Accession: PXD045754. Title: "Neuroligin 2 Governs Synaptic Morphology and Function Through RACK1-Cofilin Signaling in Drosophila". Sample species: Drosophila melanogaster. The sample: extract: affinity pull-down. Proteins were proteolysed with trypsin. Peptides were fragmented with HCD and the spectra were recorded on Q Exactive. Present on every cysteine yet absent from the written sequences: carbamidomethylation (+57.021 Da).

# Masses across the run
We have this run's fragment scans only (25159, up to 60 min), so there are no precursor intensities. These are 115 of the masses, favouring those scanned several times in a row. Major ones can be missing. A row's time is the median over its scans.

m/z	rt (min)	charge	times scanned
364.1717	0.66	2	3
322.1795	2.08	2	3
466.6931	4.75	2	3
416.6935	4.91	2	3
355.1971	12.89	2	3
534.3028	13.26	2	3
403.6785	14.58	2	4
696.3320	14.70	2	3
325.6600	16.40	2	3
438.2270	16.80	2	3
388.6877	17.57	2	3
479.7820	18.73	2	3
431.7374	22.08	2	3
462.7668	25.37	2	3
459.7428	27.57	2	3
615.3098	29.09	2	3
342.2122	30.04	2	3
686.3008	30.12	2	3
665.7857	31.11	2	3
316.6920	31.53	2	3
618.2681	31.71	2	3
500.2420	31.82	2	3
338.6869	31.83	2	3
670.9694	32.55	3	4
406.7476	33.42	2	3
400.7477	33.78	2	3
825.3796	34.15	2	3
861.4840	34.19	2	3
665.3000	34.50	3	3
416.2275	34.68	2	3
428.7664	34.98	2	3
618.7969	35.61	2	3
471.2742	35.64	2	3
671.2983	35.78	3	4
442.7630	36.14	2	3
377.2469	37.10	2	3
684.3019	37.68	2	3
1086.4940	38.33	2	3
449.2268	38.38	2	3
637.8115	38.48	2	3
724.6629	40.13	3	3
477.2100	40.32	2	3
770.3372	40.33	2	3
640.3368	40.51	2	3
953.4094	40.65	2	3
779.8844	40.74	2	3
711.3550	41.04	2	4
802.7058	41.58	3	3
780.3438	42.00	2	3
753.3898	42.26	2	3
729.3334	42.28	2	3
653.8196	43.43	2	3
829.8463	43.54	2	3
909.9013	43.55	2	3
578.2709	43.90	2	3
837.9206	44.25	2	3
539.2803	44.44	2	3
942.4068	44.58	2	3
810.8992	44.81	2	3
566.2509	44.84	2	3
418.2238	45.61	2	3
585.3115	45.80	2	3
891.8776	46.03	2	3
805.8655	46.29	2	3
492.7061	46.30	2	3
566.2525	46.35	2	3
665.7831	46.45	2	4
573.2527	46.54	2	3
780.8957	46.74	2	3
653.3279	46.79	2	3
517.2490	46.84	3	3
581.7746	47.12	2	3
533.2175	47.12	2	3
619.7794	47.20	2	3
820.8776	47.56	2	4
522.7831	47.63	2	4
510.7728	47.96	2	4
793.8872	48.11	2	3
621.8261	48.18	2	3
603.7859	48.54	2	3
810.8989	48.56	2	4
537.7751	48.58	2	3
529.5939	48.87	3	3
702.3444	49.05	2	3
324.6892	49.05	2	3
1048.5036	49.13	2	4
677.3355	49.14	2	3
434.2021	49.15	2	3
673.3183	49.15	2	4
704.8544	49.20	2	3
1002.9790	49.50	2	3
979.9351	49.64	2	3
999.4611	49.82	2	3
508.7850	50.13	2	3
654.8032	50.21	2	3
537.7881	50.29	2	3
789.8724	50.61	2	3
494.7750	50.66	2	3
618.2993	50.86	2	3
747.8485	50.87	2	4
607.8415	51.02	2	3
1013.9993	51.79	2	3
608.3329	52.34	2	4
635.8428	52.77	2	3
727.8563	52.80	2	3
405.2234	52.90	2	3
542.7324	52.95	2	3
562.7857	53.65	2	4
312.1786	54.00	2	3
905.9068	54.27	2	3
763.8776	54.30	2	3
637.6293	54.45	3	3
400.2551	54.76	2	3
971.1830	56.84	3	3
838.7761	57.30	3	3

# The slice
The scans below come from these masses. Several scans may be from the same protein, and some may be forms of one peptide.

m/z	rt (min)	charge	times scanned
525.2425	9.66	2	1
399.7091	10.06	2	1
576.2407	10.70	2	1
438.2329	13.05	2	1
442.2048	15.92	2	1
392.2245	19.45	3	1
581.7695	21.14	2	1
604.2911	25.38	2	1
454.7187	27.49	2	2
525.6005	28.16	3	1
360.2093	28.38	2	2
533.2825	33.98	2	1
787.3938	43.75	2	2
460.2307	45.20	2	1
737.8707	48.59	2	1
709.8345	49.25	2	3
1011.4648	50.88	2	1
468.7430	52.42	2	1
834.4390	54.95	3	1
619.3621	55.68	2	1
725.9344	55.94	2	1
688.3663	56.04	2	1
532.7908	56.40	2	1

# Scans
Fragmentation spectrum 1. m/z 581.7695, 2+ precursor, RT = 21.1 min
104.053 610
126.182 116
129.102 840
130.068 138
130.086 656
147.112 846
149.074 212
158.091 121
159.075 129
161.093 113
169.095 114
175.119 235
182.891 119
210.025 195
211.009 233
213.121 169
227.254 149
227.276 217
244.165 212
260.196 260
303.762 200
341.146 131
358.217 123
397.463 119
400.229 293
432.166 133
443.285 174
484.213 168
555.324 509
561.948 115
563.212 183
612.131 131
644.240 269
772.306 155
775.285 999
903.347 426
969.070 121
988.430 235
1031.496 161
Peak annotations: 775.285 = b6; 147.112 = y1; 129.102 = y1-H2O; 130.086 = y1-NH3; 104.053 = imm. M; 903.347 = b7; 260.196 = y2; 563.212 = b4; 484.213 = internal DRPD; 1031.496 = y8; 432.166 = internal CDR; 341.146 = internal PDQ
Call: MCDRPDQLK
Conf.: fairly high
Source protein: Isoform Indirect flight muscle of Myosin light chain alkali (Mlc1, P06742-2)

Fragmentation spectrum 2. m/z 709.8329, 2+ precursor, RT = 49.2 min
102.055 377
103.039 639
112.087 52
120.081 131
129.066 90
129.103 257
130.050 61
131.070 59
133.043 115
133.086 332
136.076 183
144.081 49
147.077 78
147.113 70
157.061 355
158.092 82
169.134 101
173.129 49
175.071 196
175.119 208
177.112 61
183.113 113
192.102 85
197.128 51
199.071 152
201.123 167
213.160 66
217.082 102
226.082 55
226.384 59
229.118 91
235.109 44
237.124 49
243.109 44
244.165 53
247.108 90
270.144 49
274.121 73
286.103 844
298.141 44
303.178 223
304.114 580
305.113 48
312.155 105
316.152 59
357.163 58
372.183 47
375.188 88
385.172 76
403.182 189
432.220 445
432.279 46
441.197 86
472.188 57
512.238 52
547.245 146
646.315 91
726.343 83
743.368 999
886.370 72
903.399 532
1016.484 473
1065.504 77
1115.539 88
Peak annotations: 743.368 = y7; 286.103 = b3-H2O; 304.114 = b3; 903.399 = y8; 1016.484 = y9; 432.220 = y4; 102.055 = imm. E; 157.061 = b2-H2O; 303.178 = y3; 175.119 = y1; 175.071 = b2; 403.182 = b4; 201.123 = internal EV-CO; 199.071 = internal SE-H2O; 547.245 = y5; 133.043 = imm. C(cam); 312.155 = internal PVD; 217.082 = internal SE; 169.134 = internal PV-CO; 229.118 = internal EV; 646.315 = y6; 129.066 = internal AG; 375.188 = a4; 441.197 = internal PVDE; 726.343 = y7-NH3; 158.092 = y1-NH3; 147.077 = a2; 385.172 = b4-H2O; 274.121 = internal LC; 886.370 = y8-NH3; 213.160 = internal VL; 316.152 = internal SEV; 472.188 = internal CPVD; 512.238 = internal PVDEA; 112.087 = imm. R-NH3; 197.128 = internal PV; 298.141 = internal SEV-H2O
Call: SSEVLCPVDEAGR
Conf.: high
Source protein: Isoleucine--tRNA ligase, cytoplasmic (IleRS, Q8MSW0)

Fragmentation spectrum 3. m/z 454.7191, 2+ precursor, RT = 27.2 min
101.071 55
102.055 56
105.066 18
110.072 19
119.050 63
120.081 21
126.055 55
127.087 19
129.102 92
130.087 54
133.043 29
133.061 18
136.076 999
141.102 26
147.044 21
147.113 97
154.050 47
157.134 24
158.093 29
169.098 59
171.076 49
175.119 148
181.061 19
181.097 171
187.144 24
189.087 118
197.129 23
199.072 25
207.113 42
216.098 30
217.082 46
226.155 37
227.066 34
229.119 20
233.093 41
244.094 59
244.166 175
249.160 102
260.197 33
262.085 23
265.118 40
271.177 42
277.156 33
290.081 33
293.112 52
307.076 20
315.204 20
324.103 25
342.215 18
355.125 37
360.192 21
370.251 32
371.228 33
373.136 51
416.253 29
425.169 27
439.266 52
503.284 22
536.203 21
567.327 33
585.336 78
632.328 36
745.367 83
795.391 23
Peak annotations: 136.076 = imm. Y; 175.119 = y1; 745.367 = y6; 585.336 = y5; 102.055 = imm. E; 439.266 = y4-NH3; 271.177 = y2-NH3; 567.327 = y5-H2O; 158.093 = y1-NH3; 133.043 = imm. C(cam); 324.103 = b2; 342.215 = y3-NH3
Call: YCEPAIR
Conf.: fairly high
Source protein: 26S proteasome non-ATPase regulatory subunit 2 (Rpn1, Q9VW54)

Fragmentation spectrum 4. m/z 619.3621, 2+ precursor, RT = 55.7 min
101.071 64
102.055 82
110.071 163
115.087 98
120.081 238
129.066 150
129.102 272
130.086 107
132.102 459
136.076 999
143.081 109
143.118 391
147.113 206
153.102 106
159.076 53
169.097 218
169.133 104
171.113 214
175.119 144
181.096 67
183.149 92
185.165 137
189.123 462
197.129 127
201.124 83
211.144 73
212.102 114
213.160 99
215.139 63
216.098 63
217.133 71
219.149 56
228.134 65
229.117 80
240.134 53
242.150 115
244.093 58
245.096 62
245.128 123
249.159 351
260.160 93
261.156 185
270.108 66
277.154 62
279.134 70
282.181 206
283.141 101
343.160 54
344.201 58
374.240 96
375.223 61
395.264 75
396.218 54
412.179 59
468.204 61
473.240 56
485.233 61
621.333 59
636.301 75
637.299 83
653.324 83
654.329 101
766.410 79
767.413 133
Peak annotations: 189.123 = y2; 132.102 = y1; 171.113 = y2-H2O; 242.150 = b3; 143.081 = b2; 115.087 = a2; 260.160 = y3; 653.324 = b7; 102.055 = imm. E; 766.410 = b8; 636.301 = b7-NH3; 468.204 = b5-NH3; 485.233 = b5
Call: AAVENPAIIVAGL
Conf.: high
Source protein: Dihydrolipoyllysine-residue succinyltransferase component of 2-oxoglutarate dehydrogenase complex, mitochondrial (Dlst, Q9VGQ1)

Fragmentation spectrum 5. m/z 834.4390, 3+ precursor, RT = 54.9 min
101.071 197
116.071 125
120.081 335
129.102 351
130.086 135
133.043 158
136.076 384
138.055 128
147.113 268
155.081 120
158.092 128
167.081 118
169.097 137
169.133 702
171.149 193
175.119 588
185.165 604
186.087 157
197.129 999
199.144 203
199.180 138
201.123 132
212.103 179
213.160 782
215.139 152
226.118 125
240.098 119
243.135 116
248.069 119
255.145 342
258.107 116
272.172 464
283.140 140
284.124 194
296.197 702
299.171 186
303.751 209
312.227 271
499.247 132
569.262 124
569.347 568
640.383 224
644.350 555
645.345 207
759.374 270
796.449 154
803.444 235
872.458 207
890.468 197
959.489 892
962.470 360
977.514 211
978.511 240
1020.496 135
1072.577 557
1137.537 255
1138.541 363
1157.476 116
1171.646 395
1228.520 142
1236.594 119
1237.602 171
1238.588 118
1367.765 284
Peak annotations: 959.489 = y18²⁺; 213.160 = b2; 185.165 = a2; 175.119 = y1; 569.347 = y5; 272.172 = y2; 136.076 = imm. Y; 1138.541 = y10 iso1; 255.145 = y2-NH3; 312.227 = b3; 759.374 = y14-NH3²⁺; 1137.537 = y10; 978.511 = y9 iso1; 803.444 = y7; 640.383 = y6; 977.514 = y9; 872.458 = y8-H2O; 890.468 = y8; 299.171 = internal NAL; 1237.602 = y11 iso1; 133.043 = imm. C(cam); 283.140 = internal NPA; 158.092 = y1-NH3; 569.262 = y10²⁺; 1236.594 = y11
Call: VLVVGNPANTNALVCSSYAPSIPR selected as M+2
Conf.: fairly high
Alternatives: VLVVGN[Deamidated]PANTNALVCSSYAPSIPR selected as M+1, very low
Source protein: Malate dehydrogenase (Mdh1, Q8MQS7)

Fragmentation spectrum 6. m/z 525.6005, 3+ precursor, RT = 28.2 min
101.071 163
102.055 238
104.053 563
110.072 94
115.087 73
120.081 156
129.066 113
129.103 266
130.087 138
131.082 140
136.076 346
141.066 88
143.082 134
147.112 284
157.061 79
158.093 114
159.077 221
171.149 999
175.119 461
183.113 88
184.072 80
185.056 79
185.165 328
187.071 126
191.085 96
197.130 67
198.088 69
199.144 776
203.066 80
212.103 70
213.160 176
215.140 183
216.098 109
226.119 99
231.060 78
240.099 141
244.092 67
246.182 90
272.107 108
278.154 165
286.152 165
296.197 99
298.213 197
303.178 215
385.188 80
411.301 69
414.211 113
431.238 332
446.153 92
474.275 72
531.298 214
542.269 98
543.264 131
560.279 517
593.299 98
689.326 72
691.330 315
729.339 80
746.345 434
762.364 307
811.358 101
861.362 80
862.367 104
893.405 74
Peak annotations: 171.149 = a2; 199.144 = b2; 560.279 = y4; 175.119 = y1; 746.345 = y6; 431.238 = y3; 102.055 = imm. E; 303.178 = y2; 298.213 = b3; 286.152 = y2-NH3; 101.071 = imm. Q; 158.093 = y1-NH3; 414.211 = y3-NH3; 542.269 = y4-H2O; 689.326 = y5; 411.301 = b4
Call: VVVLTNSDGEEQQR selected as M+1
Conf.: high
Source protein: E1 ubiquitin-activating enzyme (Uba1, Q8T0L3)

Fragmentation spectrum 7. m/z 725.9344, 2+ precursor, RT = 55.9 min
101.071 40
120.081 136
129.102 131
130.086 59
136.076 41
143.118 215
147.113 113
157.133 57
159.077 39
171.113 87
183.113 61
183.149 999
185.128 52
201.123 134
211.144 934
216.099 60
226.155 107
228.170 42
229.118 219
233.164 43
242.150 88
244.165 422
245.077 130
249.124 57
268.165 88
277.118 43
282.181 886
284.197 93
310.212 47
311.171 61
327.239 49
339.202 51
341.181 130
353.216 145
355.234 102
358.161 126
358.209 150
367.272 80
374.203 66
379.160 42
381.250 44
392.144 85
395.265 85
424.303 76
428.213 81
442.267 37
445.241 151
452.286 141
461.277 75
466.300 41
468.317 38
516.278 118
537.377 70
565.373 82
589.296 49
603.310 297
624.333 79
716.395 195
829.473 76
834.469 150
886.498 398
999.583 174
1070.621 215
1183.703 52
Peak annotations: 282.181 = internal PLA; 244.165 = y2; 886.498 = y9; 603.310 = y6; 1070.621 = y11; 143.118 = a2; 716.395 = y7; 999.583 = y10; 445.241 = y4; 358.209 = y3; 452.286 = b5; 129.102 = y1-H2O; 341.181 = y3-NH3; 516.278 = y5; 147.113 = y1; 226.155 = y2-H2O; 355.234 = internal LALG; 284.197 = internal LGL; 242.150 = internal ALG; 268.165 = b3; 171.113 = b2; 395.265 = internal PLAL; 565.373 = b6; 428.213 = y4-NH3; 829.473 = y8; 537.377 = a6; 130.086 = y1-NH3; 1183.703 = y12; 310.212 = internal VPL; 381.250 = b4
Call: AVPLALGLISASNPK
Conf.: high
Source protein: 26S proteasome non-ATPase regulatory subunit 2 (Rpn1, Q9VW54)

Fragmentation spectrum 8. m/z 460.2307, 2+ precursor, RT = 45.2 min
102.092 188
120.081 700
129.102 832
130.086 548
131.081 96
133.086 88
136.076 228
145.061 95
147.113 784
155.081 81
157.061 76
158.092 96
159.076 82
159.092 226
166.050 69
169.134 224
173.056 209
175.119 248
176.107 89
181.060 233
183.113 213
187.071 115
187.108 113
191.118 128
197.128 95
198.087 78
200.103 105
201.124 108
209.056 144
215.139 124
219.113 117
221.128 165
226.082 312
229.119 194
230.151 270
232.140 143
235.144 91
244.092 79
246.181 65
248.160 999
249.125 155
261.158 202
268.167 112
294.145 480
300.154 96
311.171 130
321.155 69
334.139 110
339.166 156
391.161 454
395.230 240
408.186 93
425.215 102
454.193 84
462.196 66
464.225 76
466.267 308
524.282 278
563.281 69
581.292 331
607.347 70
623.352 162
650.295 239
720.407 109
Peak annotations: 248.160 = y2; 129.102 = y1-H2O; 147.113 = y1; 120.081 = imm. F; 130.086 = y1-NH3; 581.292 = y5; 226.082 = b2; 466.267 = y4; 230.151 = y2-H2O; 395.230 = y3; 229.119 = internal LD; 221.128 = internal FT-CO; 339.166 = b3; 249.125 = internal FT; 209.056 = b2-NH3; 311.171 = a3; 191.118 = internal AF-CO; 219.113 = internal AF; 187.071 = internal DA; 334.139 = internal DAF; 201.124 = internal LD-CO; 300.154 = internal LDA; 454.193 = b4; 159.076 = internal DA-CO; 198.087 = a2; 563.281 = y5-H2O; 321.155 = b3-H2O
Call: [Gln->pyro-Glu]-QNLDAFTK
Conf.: high
Source protein: Dihydrolipoyllysine-residue succinyltransferase component of 2-oxoglutarate dehydrogenase complex, mitochondrial (Dlst, Q9VGQ1)

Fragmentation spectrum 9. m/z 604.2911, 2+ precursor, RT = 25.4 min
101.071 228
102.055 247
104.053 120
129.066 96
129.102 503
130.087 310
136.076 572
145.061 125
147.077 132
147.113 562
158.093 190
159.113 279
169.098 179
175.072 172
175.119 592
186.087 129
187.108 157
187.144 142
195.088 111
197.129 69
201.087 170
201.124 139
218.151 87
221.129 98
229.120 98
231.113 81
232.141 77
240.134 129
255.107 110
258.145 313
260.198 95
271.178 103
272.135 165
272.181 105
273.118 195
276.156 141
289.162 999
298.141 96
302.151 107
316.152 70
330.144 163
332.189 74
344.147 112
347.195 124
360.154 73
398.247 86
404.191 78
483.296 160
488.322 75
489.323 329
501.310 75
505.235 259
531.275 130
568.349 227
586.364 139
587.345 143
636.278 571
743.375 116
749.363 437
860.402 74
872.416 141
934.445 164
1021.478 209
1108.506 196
Peak annotations: 289.162 = y2; 175.119 = y1; 636.278 = y5; 749.363 = y6; 159.113 = a2; 505.235 = y4; 101.071 = imm. Q; 1021.478 = y9; 1108.506 = y10; 273.118 = internal SGQ; 158.093 = y1-NH3; 169.098 = b2-H2O; 272.135 = y2-NH3; 934.445 = y8; 187.108 = b2; 104.053 = imm. M; 255.107 = internal SGQ-H2O; 404.191 = y3; 860.402 = y7-NH3; 360.154 = internal SSGQ
Call: VSSGQLMTDNR
Conf.: high
Source protein: LD23856p (FBgn 33734, Q7K4T8)

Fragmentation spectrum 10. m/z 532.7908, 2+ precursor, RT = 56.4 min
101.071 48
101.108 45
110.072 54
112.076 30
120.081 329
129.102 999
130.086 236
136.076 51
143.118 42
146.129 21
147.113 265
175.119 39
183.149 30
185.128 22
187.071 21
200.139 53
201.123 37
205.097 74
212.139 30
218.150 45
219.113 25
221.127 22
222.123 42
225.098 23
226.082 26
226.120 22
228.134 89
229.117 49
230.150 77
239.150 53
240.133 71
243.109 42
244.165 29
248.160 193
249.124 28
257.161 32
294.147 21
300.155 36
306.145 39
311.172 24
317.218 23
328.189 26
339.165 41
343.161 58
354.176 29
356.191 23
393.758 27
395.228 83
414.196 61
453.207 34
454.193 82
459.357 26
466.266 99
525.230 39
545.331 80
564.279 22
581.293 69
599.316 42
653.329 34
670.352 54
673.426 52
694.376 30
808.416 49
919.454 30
Relative to scan 8, this peptide measures about 145.12 Da heavier. The peaks in common include scan 8's y1, y2, y3, y4 and y5. Shifted by that mass: that scan's b4 to 599.316 (b5 here).
Peak annotations: 129.102 = y1-H2O; 120.081 = imm. F; 147.113 = y1; 130.086 = y1-NH3; 248.160 = y2; 466.266 = y4; 228.134 = internal NL; 395.228 = y3; 230.150 = y2-H2O; 240.133 = b2-NH3; 581.293 = y5; 414.196 = internal NLDA; 343.161 = internal NLD; 670.352 = b6; 200.139 = internal NL-CO; 239.150 = b2-H2O; 808.416 = y7; 229.117 = internal LD; 101.071 = imm. Q; 101.108 = a1; 599.316 = b5; 243.109 = internal QN; 201.123 = internal LD-CO; 300.155 = internal LDA; 653.329 = b6-NH3; 257.161 = b2; 919.454 = y8-NH3; 694.376 = y6; 354.176 = b3-NH3; 249.124 = internal FT; 219.113 = internal AF; 356.191 = internal QNL; 221.127 = internal FT-CO; 187.071 = internal DA
Call: KQNLDAFTK
Conf.: high
Source protein: Dihydrolipoyllysine-residue succinyltransferase component of 2-oxoglutarate dehydrogenase complex, mitochondrial (Dlst, Q9VGQ1)

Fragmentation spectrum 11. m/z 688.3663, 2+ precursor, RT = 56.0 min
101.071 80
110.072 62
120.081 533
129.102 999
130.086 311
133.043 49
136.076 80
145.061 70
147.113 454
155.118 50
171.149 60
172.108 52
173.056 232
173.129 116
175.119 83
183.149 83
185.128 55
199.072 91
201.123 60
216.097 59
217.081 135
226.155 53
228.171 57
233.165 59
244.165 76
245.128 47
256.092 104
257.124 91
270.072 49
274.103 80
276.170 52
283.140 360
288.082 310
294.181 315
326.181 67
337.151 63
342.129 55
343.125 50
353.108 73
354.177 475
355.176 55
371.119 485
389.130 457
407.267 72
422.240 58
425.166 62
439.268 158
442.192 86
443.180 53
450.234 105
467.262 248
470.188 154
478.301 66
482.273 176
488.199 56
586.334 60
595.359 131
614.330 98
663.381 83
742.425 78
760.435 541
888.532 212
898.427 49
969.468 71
Peak annotations: 129.102 = y1-H2O; 760.435 = y7; 120.081 = imm. F; 371.119 = b4-H2O; 354.177 = internal PGQA; 389.130 = b4; 147.113 = y1; 283.140 = internal PGQ; 294.181 = y2; 130.086 = y1-NH3; 288.082 = b3; 467.262 = internal PGQAL; 173.056 = b2; 888.532 = y8; 470.188 = b5-H2O; 217.081 = internal DT; 173.129 = internal TV-CO; 256.092 = internal GDT-H2O; 614.330 = internal PGQALF; 199.072 = internal DT-H2O; 257.124 = internal GQA; 663.381 = y6; 101.071 = imm. Q; 274.103 = internal GDT; 407.267 = y3; 969.468 = b10; 145.061 = a2; 478.301 = y4; 201.123 = internal TV; 228.171 = internal VK; 488.199 = b5; 185.128 = internal AL; 226.155 = internal KP; 276.170 = y2-H2O; 898.427 = b9; 270.072 = b3-H2O
Call: DGDTVKPGQALFK
Conf.: high
Source protein: Dihydrolipoyllysine-residue succinyltransferase component of 2-oxoglutarate dehydrogenase complex, mitochondrial (Dlst, Q9VGQ1)

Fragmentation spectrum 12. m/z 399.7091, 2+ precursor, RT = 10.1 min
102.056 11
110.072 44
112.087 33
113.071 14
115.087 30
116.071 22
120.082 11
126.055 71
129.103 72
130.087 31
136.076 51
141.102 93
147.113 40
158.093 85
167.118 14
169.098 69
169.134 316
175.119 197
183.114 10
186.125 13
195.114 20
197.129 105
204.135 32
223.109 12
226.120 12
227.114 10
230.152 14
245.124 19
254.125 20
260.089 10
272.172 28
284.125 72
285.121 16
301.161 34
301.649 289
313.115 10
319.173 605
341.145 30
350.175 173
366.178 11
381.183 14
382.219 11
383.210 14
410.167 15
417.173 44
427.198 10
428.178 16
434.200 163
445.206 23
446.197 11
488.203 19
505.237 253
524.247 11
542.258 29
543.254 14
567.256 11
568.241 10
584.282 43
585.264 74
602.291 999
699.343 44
Peak annotations: 602.291 = y6; 319.173 = y3; 169.134 = a2; 301.649 = y6²⁺; 505.237 = y5; 175.119 = y1; 350.175 = y7²⁺; 434.200 = y4; 197.129 = b2; 141.102 = internal PA-CO; 158.093 = y1-NH3; 585.264 = y6-NH3; 284.125 = internal PAD; 169.098 = internal PA; 417.173 = y4-NH3; 699.343 = y7; 584.282 = y6-H2O; 301.161 = y3-H2O; 112.087 = imm. R-NH3; 341.145 = internal PADG; 195.114 = internal PP; 245.124 = y2-NH3; 428.178 = internal PADGS; 167.118 = internal PP-CO; 260.089 = internal DGS
Call: VPPADGSR
Conf.: high
Source protein: Dihydrolipoyllysine-residue succinyltransferase component of 2-oxoglutarate dehydrogenase complex, mitochondrial (Dlst, Q9VGQ1)

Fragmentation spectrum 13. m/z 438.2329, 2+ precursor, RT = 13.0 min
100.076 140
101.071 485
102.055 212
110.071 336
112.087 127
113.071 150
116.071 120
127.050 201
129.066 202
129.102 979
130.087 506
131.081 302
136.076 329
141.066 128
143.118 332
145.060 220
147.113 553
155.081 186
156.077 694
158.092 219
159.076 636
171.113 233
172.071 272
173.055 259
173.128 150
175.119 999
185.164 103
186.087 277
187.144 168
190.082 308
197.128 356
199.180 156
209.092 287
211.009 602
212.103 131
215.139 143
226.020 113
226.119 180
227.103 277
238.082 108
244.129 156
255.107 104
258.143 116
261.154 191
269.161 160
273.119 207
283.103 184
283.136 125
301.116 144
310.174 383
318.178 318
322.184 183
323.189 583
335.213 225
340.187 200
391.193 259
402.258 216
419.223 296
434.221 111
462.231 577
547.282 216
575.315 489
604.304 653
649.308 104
Peak annotations: 129.102 = y1-H2O; 604.304 = y7; 159.076 = b2; 147.113 = y1; 130.087 = y1-NH3; 318.178 = y3; 131.081 = a2; 419.223 = y4; 186.087 = internal GGA; 547.282 = y6; 273.119 = internal TGN; 261.154 = y2; 244.129 = y2-NH3; 141.066 = b2-H2O; 255.107 = internal TGN-H2O
Call: TGLGGATGNK
Conf.: high
Source protein: phosphoinositide 5-phosphatase (Synj, Q5U0V7)
Another precursor seems to contribute: DGQLATDR [z=2] - 173.055 = b2; 175.119 = y1; 301.116 = b3; 391.193 = y3; 462.231 = y4; 575.315 = y5

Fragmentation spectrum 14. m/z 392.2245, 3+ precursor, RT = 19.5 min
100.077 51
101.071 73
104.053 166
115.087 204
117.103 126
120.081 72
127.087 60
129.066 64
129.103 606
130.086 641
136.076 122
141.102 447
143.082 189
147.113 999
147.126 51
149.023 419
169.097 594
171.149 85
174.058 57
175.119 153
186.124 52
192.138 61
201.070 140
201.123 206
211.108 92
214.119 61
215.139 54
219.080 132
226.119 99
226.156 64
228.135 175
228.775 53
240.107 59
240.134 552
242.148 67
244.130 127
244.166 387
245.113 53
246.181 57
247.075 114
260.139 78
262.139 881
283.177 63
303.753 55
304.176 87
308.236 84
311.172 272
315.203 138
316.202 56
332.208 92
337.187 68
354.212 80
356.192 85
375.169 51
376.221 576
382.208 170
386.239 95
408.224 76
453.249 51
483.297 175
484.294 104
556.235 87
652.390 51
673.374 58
Peak annotations: 147.113 = y1; 130.086 = y1-NH3; 129.103 = y1-H2O; 240.134 = internal AAP; 244.166 = y2; 311.172 = b4; 115.087 = a2; 143.082 = b2; 483.297 = y5; 382.208 = b5; 315.203 = y3; 386.239 = y4; 354.212 = a5; 408.224 = internal PAAAP; 337.187 = internal APAP; 242.148 = y5²⁺; 226.156 = y2-H2O; 283.177 = a4; 214.119 = b3; 186.124 = a3; 453.249 = b6
Call: AAAPAAAPAPAAPK
Conf.: high
Source protein: Dihydrolipoyllysine-residue succinyltransferase component of 2-oxoglutarate dehydrogenase complex, mitochondrial (Dlst, Q9VGQ1)

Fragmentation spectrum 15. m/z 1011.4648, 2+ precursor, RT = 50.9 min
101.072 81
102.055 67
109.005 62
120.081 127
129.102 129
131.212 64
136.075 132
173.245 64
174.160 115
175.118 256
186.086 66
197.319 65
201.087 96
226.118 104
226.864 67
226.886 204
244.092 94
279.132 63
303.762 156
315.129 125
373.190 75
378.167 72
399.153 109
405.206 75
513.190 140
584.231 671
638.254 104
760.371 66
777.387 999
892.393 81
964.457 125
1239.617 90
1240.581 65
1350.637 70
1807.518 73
Peak annotations: 777.387 = y6; 584.231 = b6; 175.118 = y1; 513.190 = b5; 136.075 = imm. Y; 120.081 = imm. F; 315.129 = internal AEN; 399.153 = b4; 638.254 = b7-NH3; 226.118 = internal PQ; 201.087 = internal AE; 244.092 = internal EN; 1239.617 = y10; 101.072 = imm. Q; 405.206 = y3; 378.167 = internal FTE; 1350.637 = y11-NH3; 102.055 = imm. E; 186.086 = internal NA; 760.371 = y6-NH3
Call: [Gln->pyro-Glu]-QSAENAAQYIADPQFTER
Conf.: fairly high
Source protein: E1 ubiquitin-activating enzyme (Uba1, Q8T0L3)

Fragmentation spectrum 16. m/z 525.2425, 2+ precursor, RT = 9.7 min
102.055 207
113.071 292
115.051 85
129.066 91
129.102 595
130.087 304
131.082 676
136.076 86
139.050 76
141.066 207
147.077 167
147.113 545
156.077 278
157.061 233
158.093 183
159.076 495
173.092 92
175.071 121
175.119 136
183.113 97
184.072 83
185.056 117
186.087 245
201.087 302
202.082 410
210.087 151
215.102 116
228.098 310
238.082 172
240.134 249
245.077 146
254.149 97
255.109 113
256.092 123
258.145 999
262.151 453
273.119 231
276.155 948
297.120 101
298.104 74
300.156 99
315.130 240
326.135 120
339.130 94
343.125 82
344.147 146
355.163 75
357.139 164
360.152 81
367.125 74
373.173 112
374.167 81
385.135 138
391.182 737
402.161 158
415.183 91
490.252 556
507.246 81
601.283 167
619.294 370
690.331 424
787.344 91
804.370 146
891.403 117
Peak annotations: 258.145 = y2-H2O; 276.155 = y2; 391.182 = y3; 131.082 = a2; 129.102 = y1-H2O; 490.252 = y4; 147.113 = y1; 159.076 = b2; 690.331 = y6; 202.082 = internal SN; 619.294 = y5; 228.098 = b3-H2O; 130.087 = y1-NH3; 201.087 = internal AE; 186.087 = internal NA; 315.130 = internal NAE; 157.061 = internal SS-H2O; 273.119 = internal SNA; 102.055 = imm. E; 141.066 = b2-H2O; 158.093 = internal NA-CO; 147.077 = internal SS-CO; 601.283 = y5-H2O; 402.161 = internal SNAE; 344.147 = internal EVD; 804.370 = y7; 245.077 = internal DE; 175.071 = internal SS; 326.135 = internal EVD-H2O; 891.403 = y8; 215.102 = internal VD; 255.109 = internal SNA-H2O; 373.173 = y3-H2O; 297.120 = internal NAE-H2O; 300.156 = internal AEV; 173.092 = internal AE-CO; 415.183 = internal AEVD; 787.344 = y7-NH3; 184.072 = internal SN-H2O; 343.125 = b4-NH3; 360.152 = b4
Call: ASSNAEVDEK
Conf.: high
Source protein: E1 ubiquitin-activating enzyme (Uba1, Q8T0L3)

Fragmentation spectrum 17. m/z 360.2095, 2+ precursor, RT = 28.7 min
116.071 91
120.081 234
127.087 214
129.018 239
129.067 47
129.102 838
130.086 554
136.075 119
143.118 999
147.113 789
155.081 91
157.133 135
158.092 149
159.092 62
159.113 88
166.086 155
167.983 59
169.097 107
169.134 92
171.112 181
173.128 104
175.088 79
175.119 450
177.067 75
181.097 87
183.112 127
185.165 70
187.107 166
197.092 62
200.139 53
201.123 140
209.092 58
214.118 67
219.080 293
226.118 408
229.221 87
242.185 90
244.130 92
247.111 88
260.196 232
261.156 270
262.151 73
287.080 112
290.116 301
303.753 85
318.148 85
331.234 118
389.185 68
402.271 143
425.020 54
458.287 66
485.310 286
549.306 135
Peak annotations: 143.118 = a2; 129.102 = y1-H2O; 147.113 = y1; 130.086 = y1-NH3; 290.116 = internal M[Oxidation]AA; 485.310 = y5-CH4SO; 260.196 = y2; 171.112 = b2; 402.271 = y4; 549.306 = y5; 331.234 = y3; 242.185 = y2-H2O; 318.148 = b3; 389.185 = b4
Call: AVM[Oxidation]AAIK
Conf.: high
Source protein: Isoleucine--tRNA ligase, cytoplasmic (IleRS, Q8MSW0)

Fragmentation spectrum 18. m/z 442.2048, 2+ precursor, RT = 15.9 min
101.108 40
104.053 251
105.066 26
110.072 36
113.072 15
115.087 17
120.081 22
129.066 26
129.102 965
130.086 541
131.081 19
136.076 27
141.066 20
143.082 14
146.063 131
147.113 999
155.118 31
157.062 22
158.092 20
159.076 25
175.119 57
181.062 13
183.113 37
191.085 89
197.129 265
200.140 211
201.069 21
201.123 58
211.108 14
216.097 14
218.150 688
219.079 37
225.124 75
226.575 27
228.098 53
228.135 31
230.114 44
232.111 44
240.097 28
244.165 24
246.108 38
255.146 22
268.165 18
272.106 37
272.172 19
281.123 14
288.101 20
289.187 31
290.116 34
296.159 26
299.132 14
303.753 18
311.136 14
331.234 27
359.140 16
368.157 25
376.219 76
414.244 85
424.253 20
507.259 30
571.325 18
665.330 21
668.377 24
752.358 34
Peak annotations: 147.113 = y1; 129.102 = y1-H2O; 218.150 = y2; 130.086 = y1-NH3; 104.053 = imm. M; 200.140 = y2-H2O; 191.085 = a2; 376.219 = y4; 201.123 = y2-NH3; 228.098 = internal SSA-H2O; 230.114 = internal SAA; 101.108 = imm. K; 246.108 = internal SSA; 272.106 = internal SAM-H2O; 219.079 = b2; 752.358 = y8; 290.116 = internal SAM; 289.187 = y3; 507.259 = y5; 159.076 = internal SA; 665.330 = y7; 201.069 = b2-H2O; 141.066 = internal SA-H2O; 288.101 = b3-H2O; 131.081 = internal SA-CO; 115.087 = internal AA-CO; 359.140 = b4-H2O; 143.082 = internal AA
Call: MSSAMSAAK
Conf.: high
Source protein: Malate dehydrogenase (Mdh1, Q8MQS7)

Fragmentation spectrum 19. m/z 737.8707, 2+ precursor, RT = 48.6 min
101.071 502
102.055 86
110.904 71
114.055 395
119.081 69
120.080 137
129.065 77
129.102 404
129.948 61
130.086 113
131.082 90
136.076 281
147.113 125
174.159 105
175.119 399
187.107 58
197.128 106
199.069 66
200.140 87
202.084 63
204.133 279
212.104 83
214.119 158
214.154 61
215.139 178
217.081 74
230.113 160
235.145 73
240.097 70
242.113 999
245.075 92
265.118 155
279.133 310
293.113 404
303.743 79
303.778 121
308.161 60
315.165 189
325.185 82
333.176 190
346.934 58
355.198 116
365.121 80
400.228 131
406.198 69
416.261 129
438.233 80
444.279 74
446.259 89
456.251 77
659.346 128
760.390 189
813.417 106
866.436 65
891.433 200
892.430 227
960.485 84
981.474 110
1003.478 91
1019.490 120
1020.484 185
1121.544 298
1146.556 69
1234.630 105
Peak annotations: 242.113 = b2; 101.071 = imm. Q; 175.119 = y1; 114.055 = b1; 892.430 = y7 iso1; 891.433 = y7; 760.390 = y6; 214.119 = a2; 416.261 = y3; 659.346 = y5; 1019.490 = y8; 355.198 = b3; 102.055 = imm. E; 438.233 = b4-H2O
Call: [Acetyl]-AQLTQMTNEQLR
Conf.: high
Source protein: Activity-regulated cytoskeleton associated protein 1 (Arc1, Q7K1U0)

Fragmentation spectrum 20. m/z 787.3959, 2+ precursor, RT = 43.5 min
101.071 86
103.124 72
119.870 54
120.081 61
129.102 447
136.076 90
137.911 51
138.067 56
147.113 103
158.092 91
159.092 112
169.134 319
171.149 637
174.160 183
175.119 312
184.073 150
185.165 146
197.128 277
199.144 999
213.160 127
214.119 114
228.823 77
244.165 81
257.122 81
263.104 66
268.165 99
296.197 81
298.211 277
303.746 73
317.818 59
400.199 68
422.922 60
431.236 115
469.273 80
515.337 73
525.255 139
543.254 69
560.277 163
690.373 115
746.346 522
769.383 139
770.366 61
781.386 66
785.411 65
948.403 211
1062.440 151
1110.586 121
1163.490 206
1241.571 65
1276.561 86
Peak annotations: 199.144 = b2; 171.149 = a2; 746.346 = y6; 175.119 = y1; 298.211 = b3; 948.403 = y8; 1163.490 = y10; 560.277 = y4; 1062.440 = y9; 185.165 = internal VL-CO; 213.160 = internal VL; 431.236 = y3; 158.092 = y1-NH3; 101.071 = imm. Q; 1276.561 = y11; 257.122 = internal QQ; 543.254 = y4-NH3
Call: VVVLTNSDGEEQQR
Conf.: high
Source protein: E1 ubiquitin-activating enzyme (Uba1, Q8T0L3)

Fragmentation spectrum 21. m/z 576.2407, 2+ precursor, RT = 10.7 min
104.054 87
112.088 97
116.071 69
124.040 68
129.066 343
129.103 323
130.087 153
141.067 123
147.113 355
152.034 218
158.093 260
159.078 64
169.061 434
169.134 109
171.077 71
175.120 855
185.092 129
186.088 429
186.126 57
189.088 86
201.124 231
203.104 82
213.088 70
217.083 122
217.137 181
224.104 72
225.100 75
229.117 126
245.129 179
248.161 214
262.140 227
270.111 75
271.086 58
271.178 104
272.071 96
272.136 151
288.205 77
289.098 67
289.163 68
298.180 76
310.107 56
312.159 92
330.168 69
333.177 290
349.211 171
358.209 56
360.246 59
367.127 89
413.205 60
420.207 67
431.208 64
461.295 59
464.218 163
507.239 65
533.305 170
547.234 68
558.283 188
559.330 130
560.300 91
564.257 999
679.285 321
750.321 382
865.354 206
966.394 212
Peak annotations: 564.257 = y5; 175.120 = y1; 169.061 = b2-NH3; 186.088 = b2; 750.321 = y7; 679.285 = y6; 158.093 = a2; 966.394 = y9; 865.354 = y8; 272.136 = y2-NH3; 217.083 = internal TD; 112.088 = imm. R-NH3; 104.054 = imm. M; 189.088 = internal TD-CO; 270.111 = b3-NH3; 289.163 = y2; 547.234 = y5-NH3; 420.207 = y3; 507.239 = y4
Call: GQTDADGSMNR
Conf.: high
Source protein: LD23856p (FBgn 33734, Q7K4T8)

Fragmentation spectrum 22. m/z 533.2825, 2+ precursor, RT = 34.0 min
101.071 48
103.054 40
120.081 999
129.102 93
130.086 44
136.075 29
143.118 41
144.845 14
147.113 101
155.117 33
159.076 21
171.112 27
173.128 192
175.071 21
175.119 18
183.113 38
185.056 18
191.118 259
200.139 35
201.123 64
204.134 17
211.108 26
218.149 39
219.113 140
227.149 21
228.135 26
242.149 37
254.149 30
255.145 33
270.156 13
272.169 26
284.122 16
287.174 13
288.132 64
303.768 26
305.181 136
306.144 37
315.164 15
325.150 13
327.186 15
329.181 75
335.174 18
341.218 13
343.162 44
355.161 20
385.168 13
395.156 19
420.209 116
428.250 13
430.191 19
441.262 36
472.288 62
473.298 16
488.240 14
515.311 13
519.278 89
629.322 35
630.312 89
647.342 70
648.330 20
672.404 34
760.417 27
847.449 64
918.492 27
Peak annotations: 120.081 = imm. F; 191.118 = a2; 219.113 = b2; 305.181 = y3; 420.209 = y4; 147.113 = y1; 129.102 = y1-H2O; 519.278 = y5; 630.312 = y6-NH3; 329.181 = internal SIQ; 647.342 = y6; 201.123 = y2-NH3; 847.449 = y8; 288.132 = b3-H2O; 101.071 = imm. Q; 130.086 = y1-NH3; 343.162 = internal QVD; 218.149 = y2; 242.149 = internal IQ; 306.144 = b3; 629.322 = b6-NH3; 200.139 = y2-H2O; 760.417 = y7; 918.492 = y9; 228.135 = internal QV; 159.076 = internal AS; 430.191 = internal QVDS; 315.164 = y6-H2O²⁺; 428.250 = internal SIQV; 287.174 = y3-H2O; 341.218 = internal IQV
Call: FASIQVDSAK
Conf.: high
Source protein: 26S proteasome non-ATPase regulatory subunit 2 (Rpn1, Q9VW54)

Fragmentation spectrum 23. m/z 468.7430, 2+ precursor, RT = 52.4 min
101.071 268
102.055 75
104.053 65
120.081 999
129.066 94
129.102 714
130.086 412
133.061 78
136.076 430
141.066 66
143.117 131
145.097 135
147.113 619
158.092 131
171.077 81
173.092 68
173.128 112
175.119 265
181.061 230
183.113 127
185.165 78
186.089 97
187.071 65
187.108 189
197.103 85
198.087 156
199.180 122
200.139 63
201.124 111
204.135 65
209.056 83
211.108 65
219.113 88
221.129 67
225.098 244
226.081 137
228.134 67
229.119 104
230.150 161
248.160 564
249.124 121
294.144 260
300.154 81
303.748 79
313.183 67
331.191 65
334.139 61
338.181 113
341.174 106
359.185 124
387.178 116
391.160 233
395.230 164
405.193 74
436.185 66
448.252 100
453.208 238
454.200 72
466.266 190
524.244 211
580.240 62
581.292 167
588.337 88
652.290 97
Against scan 8, this peptide measures about 17.02 Da heavier. Shared peaks include scan 8's y1, y2, y3, y4 and y5.
Peak annotations: 120.081 = imm. F; 129.102 = y1-H2O; 147.113 = y1; 248.160 = y2; 130.086 = y1-NH3; 101.071 = a1; 225.098 = b2-H2O; 453.208 = b4-H2O; 524.244 = b5-H2O; 466.266 = y4; 581.292 = y5; 395.230 = y3; 230.150 = y2-H2O; 226.081 = b2-NH3; 249.124 = internal FT; 338.181 = b3-H2O; 201.124 = internal LD-CO; 229.119 = internal LD; 448.252 = y4-H2O; 219.113 = internal AF; 300.154 = internal LDA; 228.134 = internal NL; 221.129 = internal FT-CO; 187.071 = internal DA; 200.139 = internal NL-CO; 334.139 = internal DAF
Call: QNLDAFTK
Conf.: high
Source protein: Dihydrolipoyllysine-residue succinyltransferase component of 2-oxoglutarate dehydrogenase complex, mitochondrial (Dlst, Q9VGQ1)

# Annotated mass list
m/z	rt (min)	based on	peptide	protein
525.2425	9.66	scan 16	ASSNAEVDEK	Uba1
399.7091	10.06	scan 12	VPPADGSR	Dlst
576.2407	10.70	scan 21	GQTDADGSMNR	LD23856p (Q7K4T8)
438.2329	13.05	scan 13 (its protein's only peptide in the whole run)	TGLGGATGNK	Synj (rests on one peptide)
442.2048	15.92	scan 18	MSSAMSAAK	Mdh1
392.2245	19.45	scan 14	AAAPAAAPAPAAPK	Dlst
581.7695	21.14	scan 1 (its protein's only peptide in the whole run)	MCDRPDQLK	Mlc1 (rests on one peptide)
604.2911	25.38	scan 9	VSSGQLMTDNR	LD23856p (Q7K4T8)
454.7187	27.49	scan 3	YCEPAIR	Rpn1
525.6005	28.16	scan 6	VVVLTNSDGEEQQR selected as M+1	Uba1
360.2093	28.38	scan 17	AVM[Oxidation]AAIK	IleRS
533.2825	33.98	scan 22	FASIQVDSAK	Rpn1
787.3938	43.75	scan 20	VVVLTNSDGEEQQR	Uba1
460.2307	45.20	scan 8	[Gln->pyro-Glu]-QNLDAFTK	Dlst
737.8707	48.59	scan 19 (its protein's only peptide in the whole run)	[Acetyl]-AQLTQMTNEQLR	Arc1 (rests on one peptide)
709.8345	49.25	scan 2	SSEVLCPVDEAGR	IleRS
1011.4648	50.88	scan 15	[Gln->pyro-Glu]-QSAENAAQYIADPQFTER	Uba1
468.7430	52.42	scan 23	QNLDAFTK	Dlst
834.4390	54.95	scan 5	VLVVGNPANTNALVCSSYAPSIPR selected as M+2	Mdh1
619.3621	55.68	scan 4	AAVENPAIIVAGL	Dlst
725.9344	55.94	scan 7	AVPLALGLISASNPK	Rpn1
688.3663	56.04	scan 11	DGDTVKPGQALFK	Dlst
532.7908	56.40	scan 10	KQNLDAFTK	Dlst

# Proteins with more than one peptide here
- Scans 2 and 17: 2 peptides of Isoleucine--tRNA ligase, cytoplasmic (IleRS, Q8MSW0). These scans cover residues 354-366 and 925-931 of its 1229 residues.
- Scans 3, 7 and 22: 3 peptides of 26S proteasome non-ATPase regulatory subunit 2 (Rpn1, Q9VW54). These scans cover residues 356-365, 692-698 and 700-714 of its 919 residues.
- Scans 4, 8, 10, 11, 12, 14 and 23: 6 peptides of Dihydrolipoyllysine-residue succinyltransferase component of 2-oxoglutarate dehydrogenase complex, mitochondrial (Dlst, Q9VGQ1). These scans cover residues 136-148, 158-171, 224-231, 281-289 and 456-468 of its 468 residues.
- Scans 5 and 18: 2 peptides of Malate dehydrogenase (Mdh1, Q8MQS7). These scans cover residues 126-149 and 240-248 of its 337 residues.
- Scans 6, 15, 16 and 20: 3 peptides of E1 ubiquitin-activating enzyme (Uba1, Q8T0L3). These scans cover residues 306-319, 510-519 and 793-810 of its 1191 residues.
- Scans 9 and 21: 2 peptides of LD23856p (FBgn 33734, Q7K4T8). These scans cover residues 40-50 and 279-289 of its 458 residues.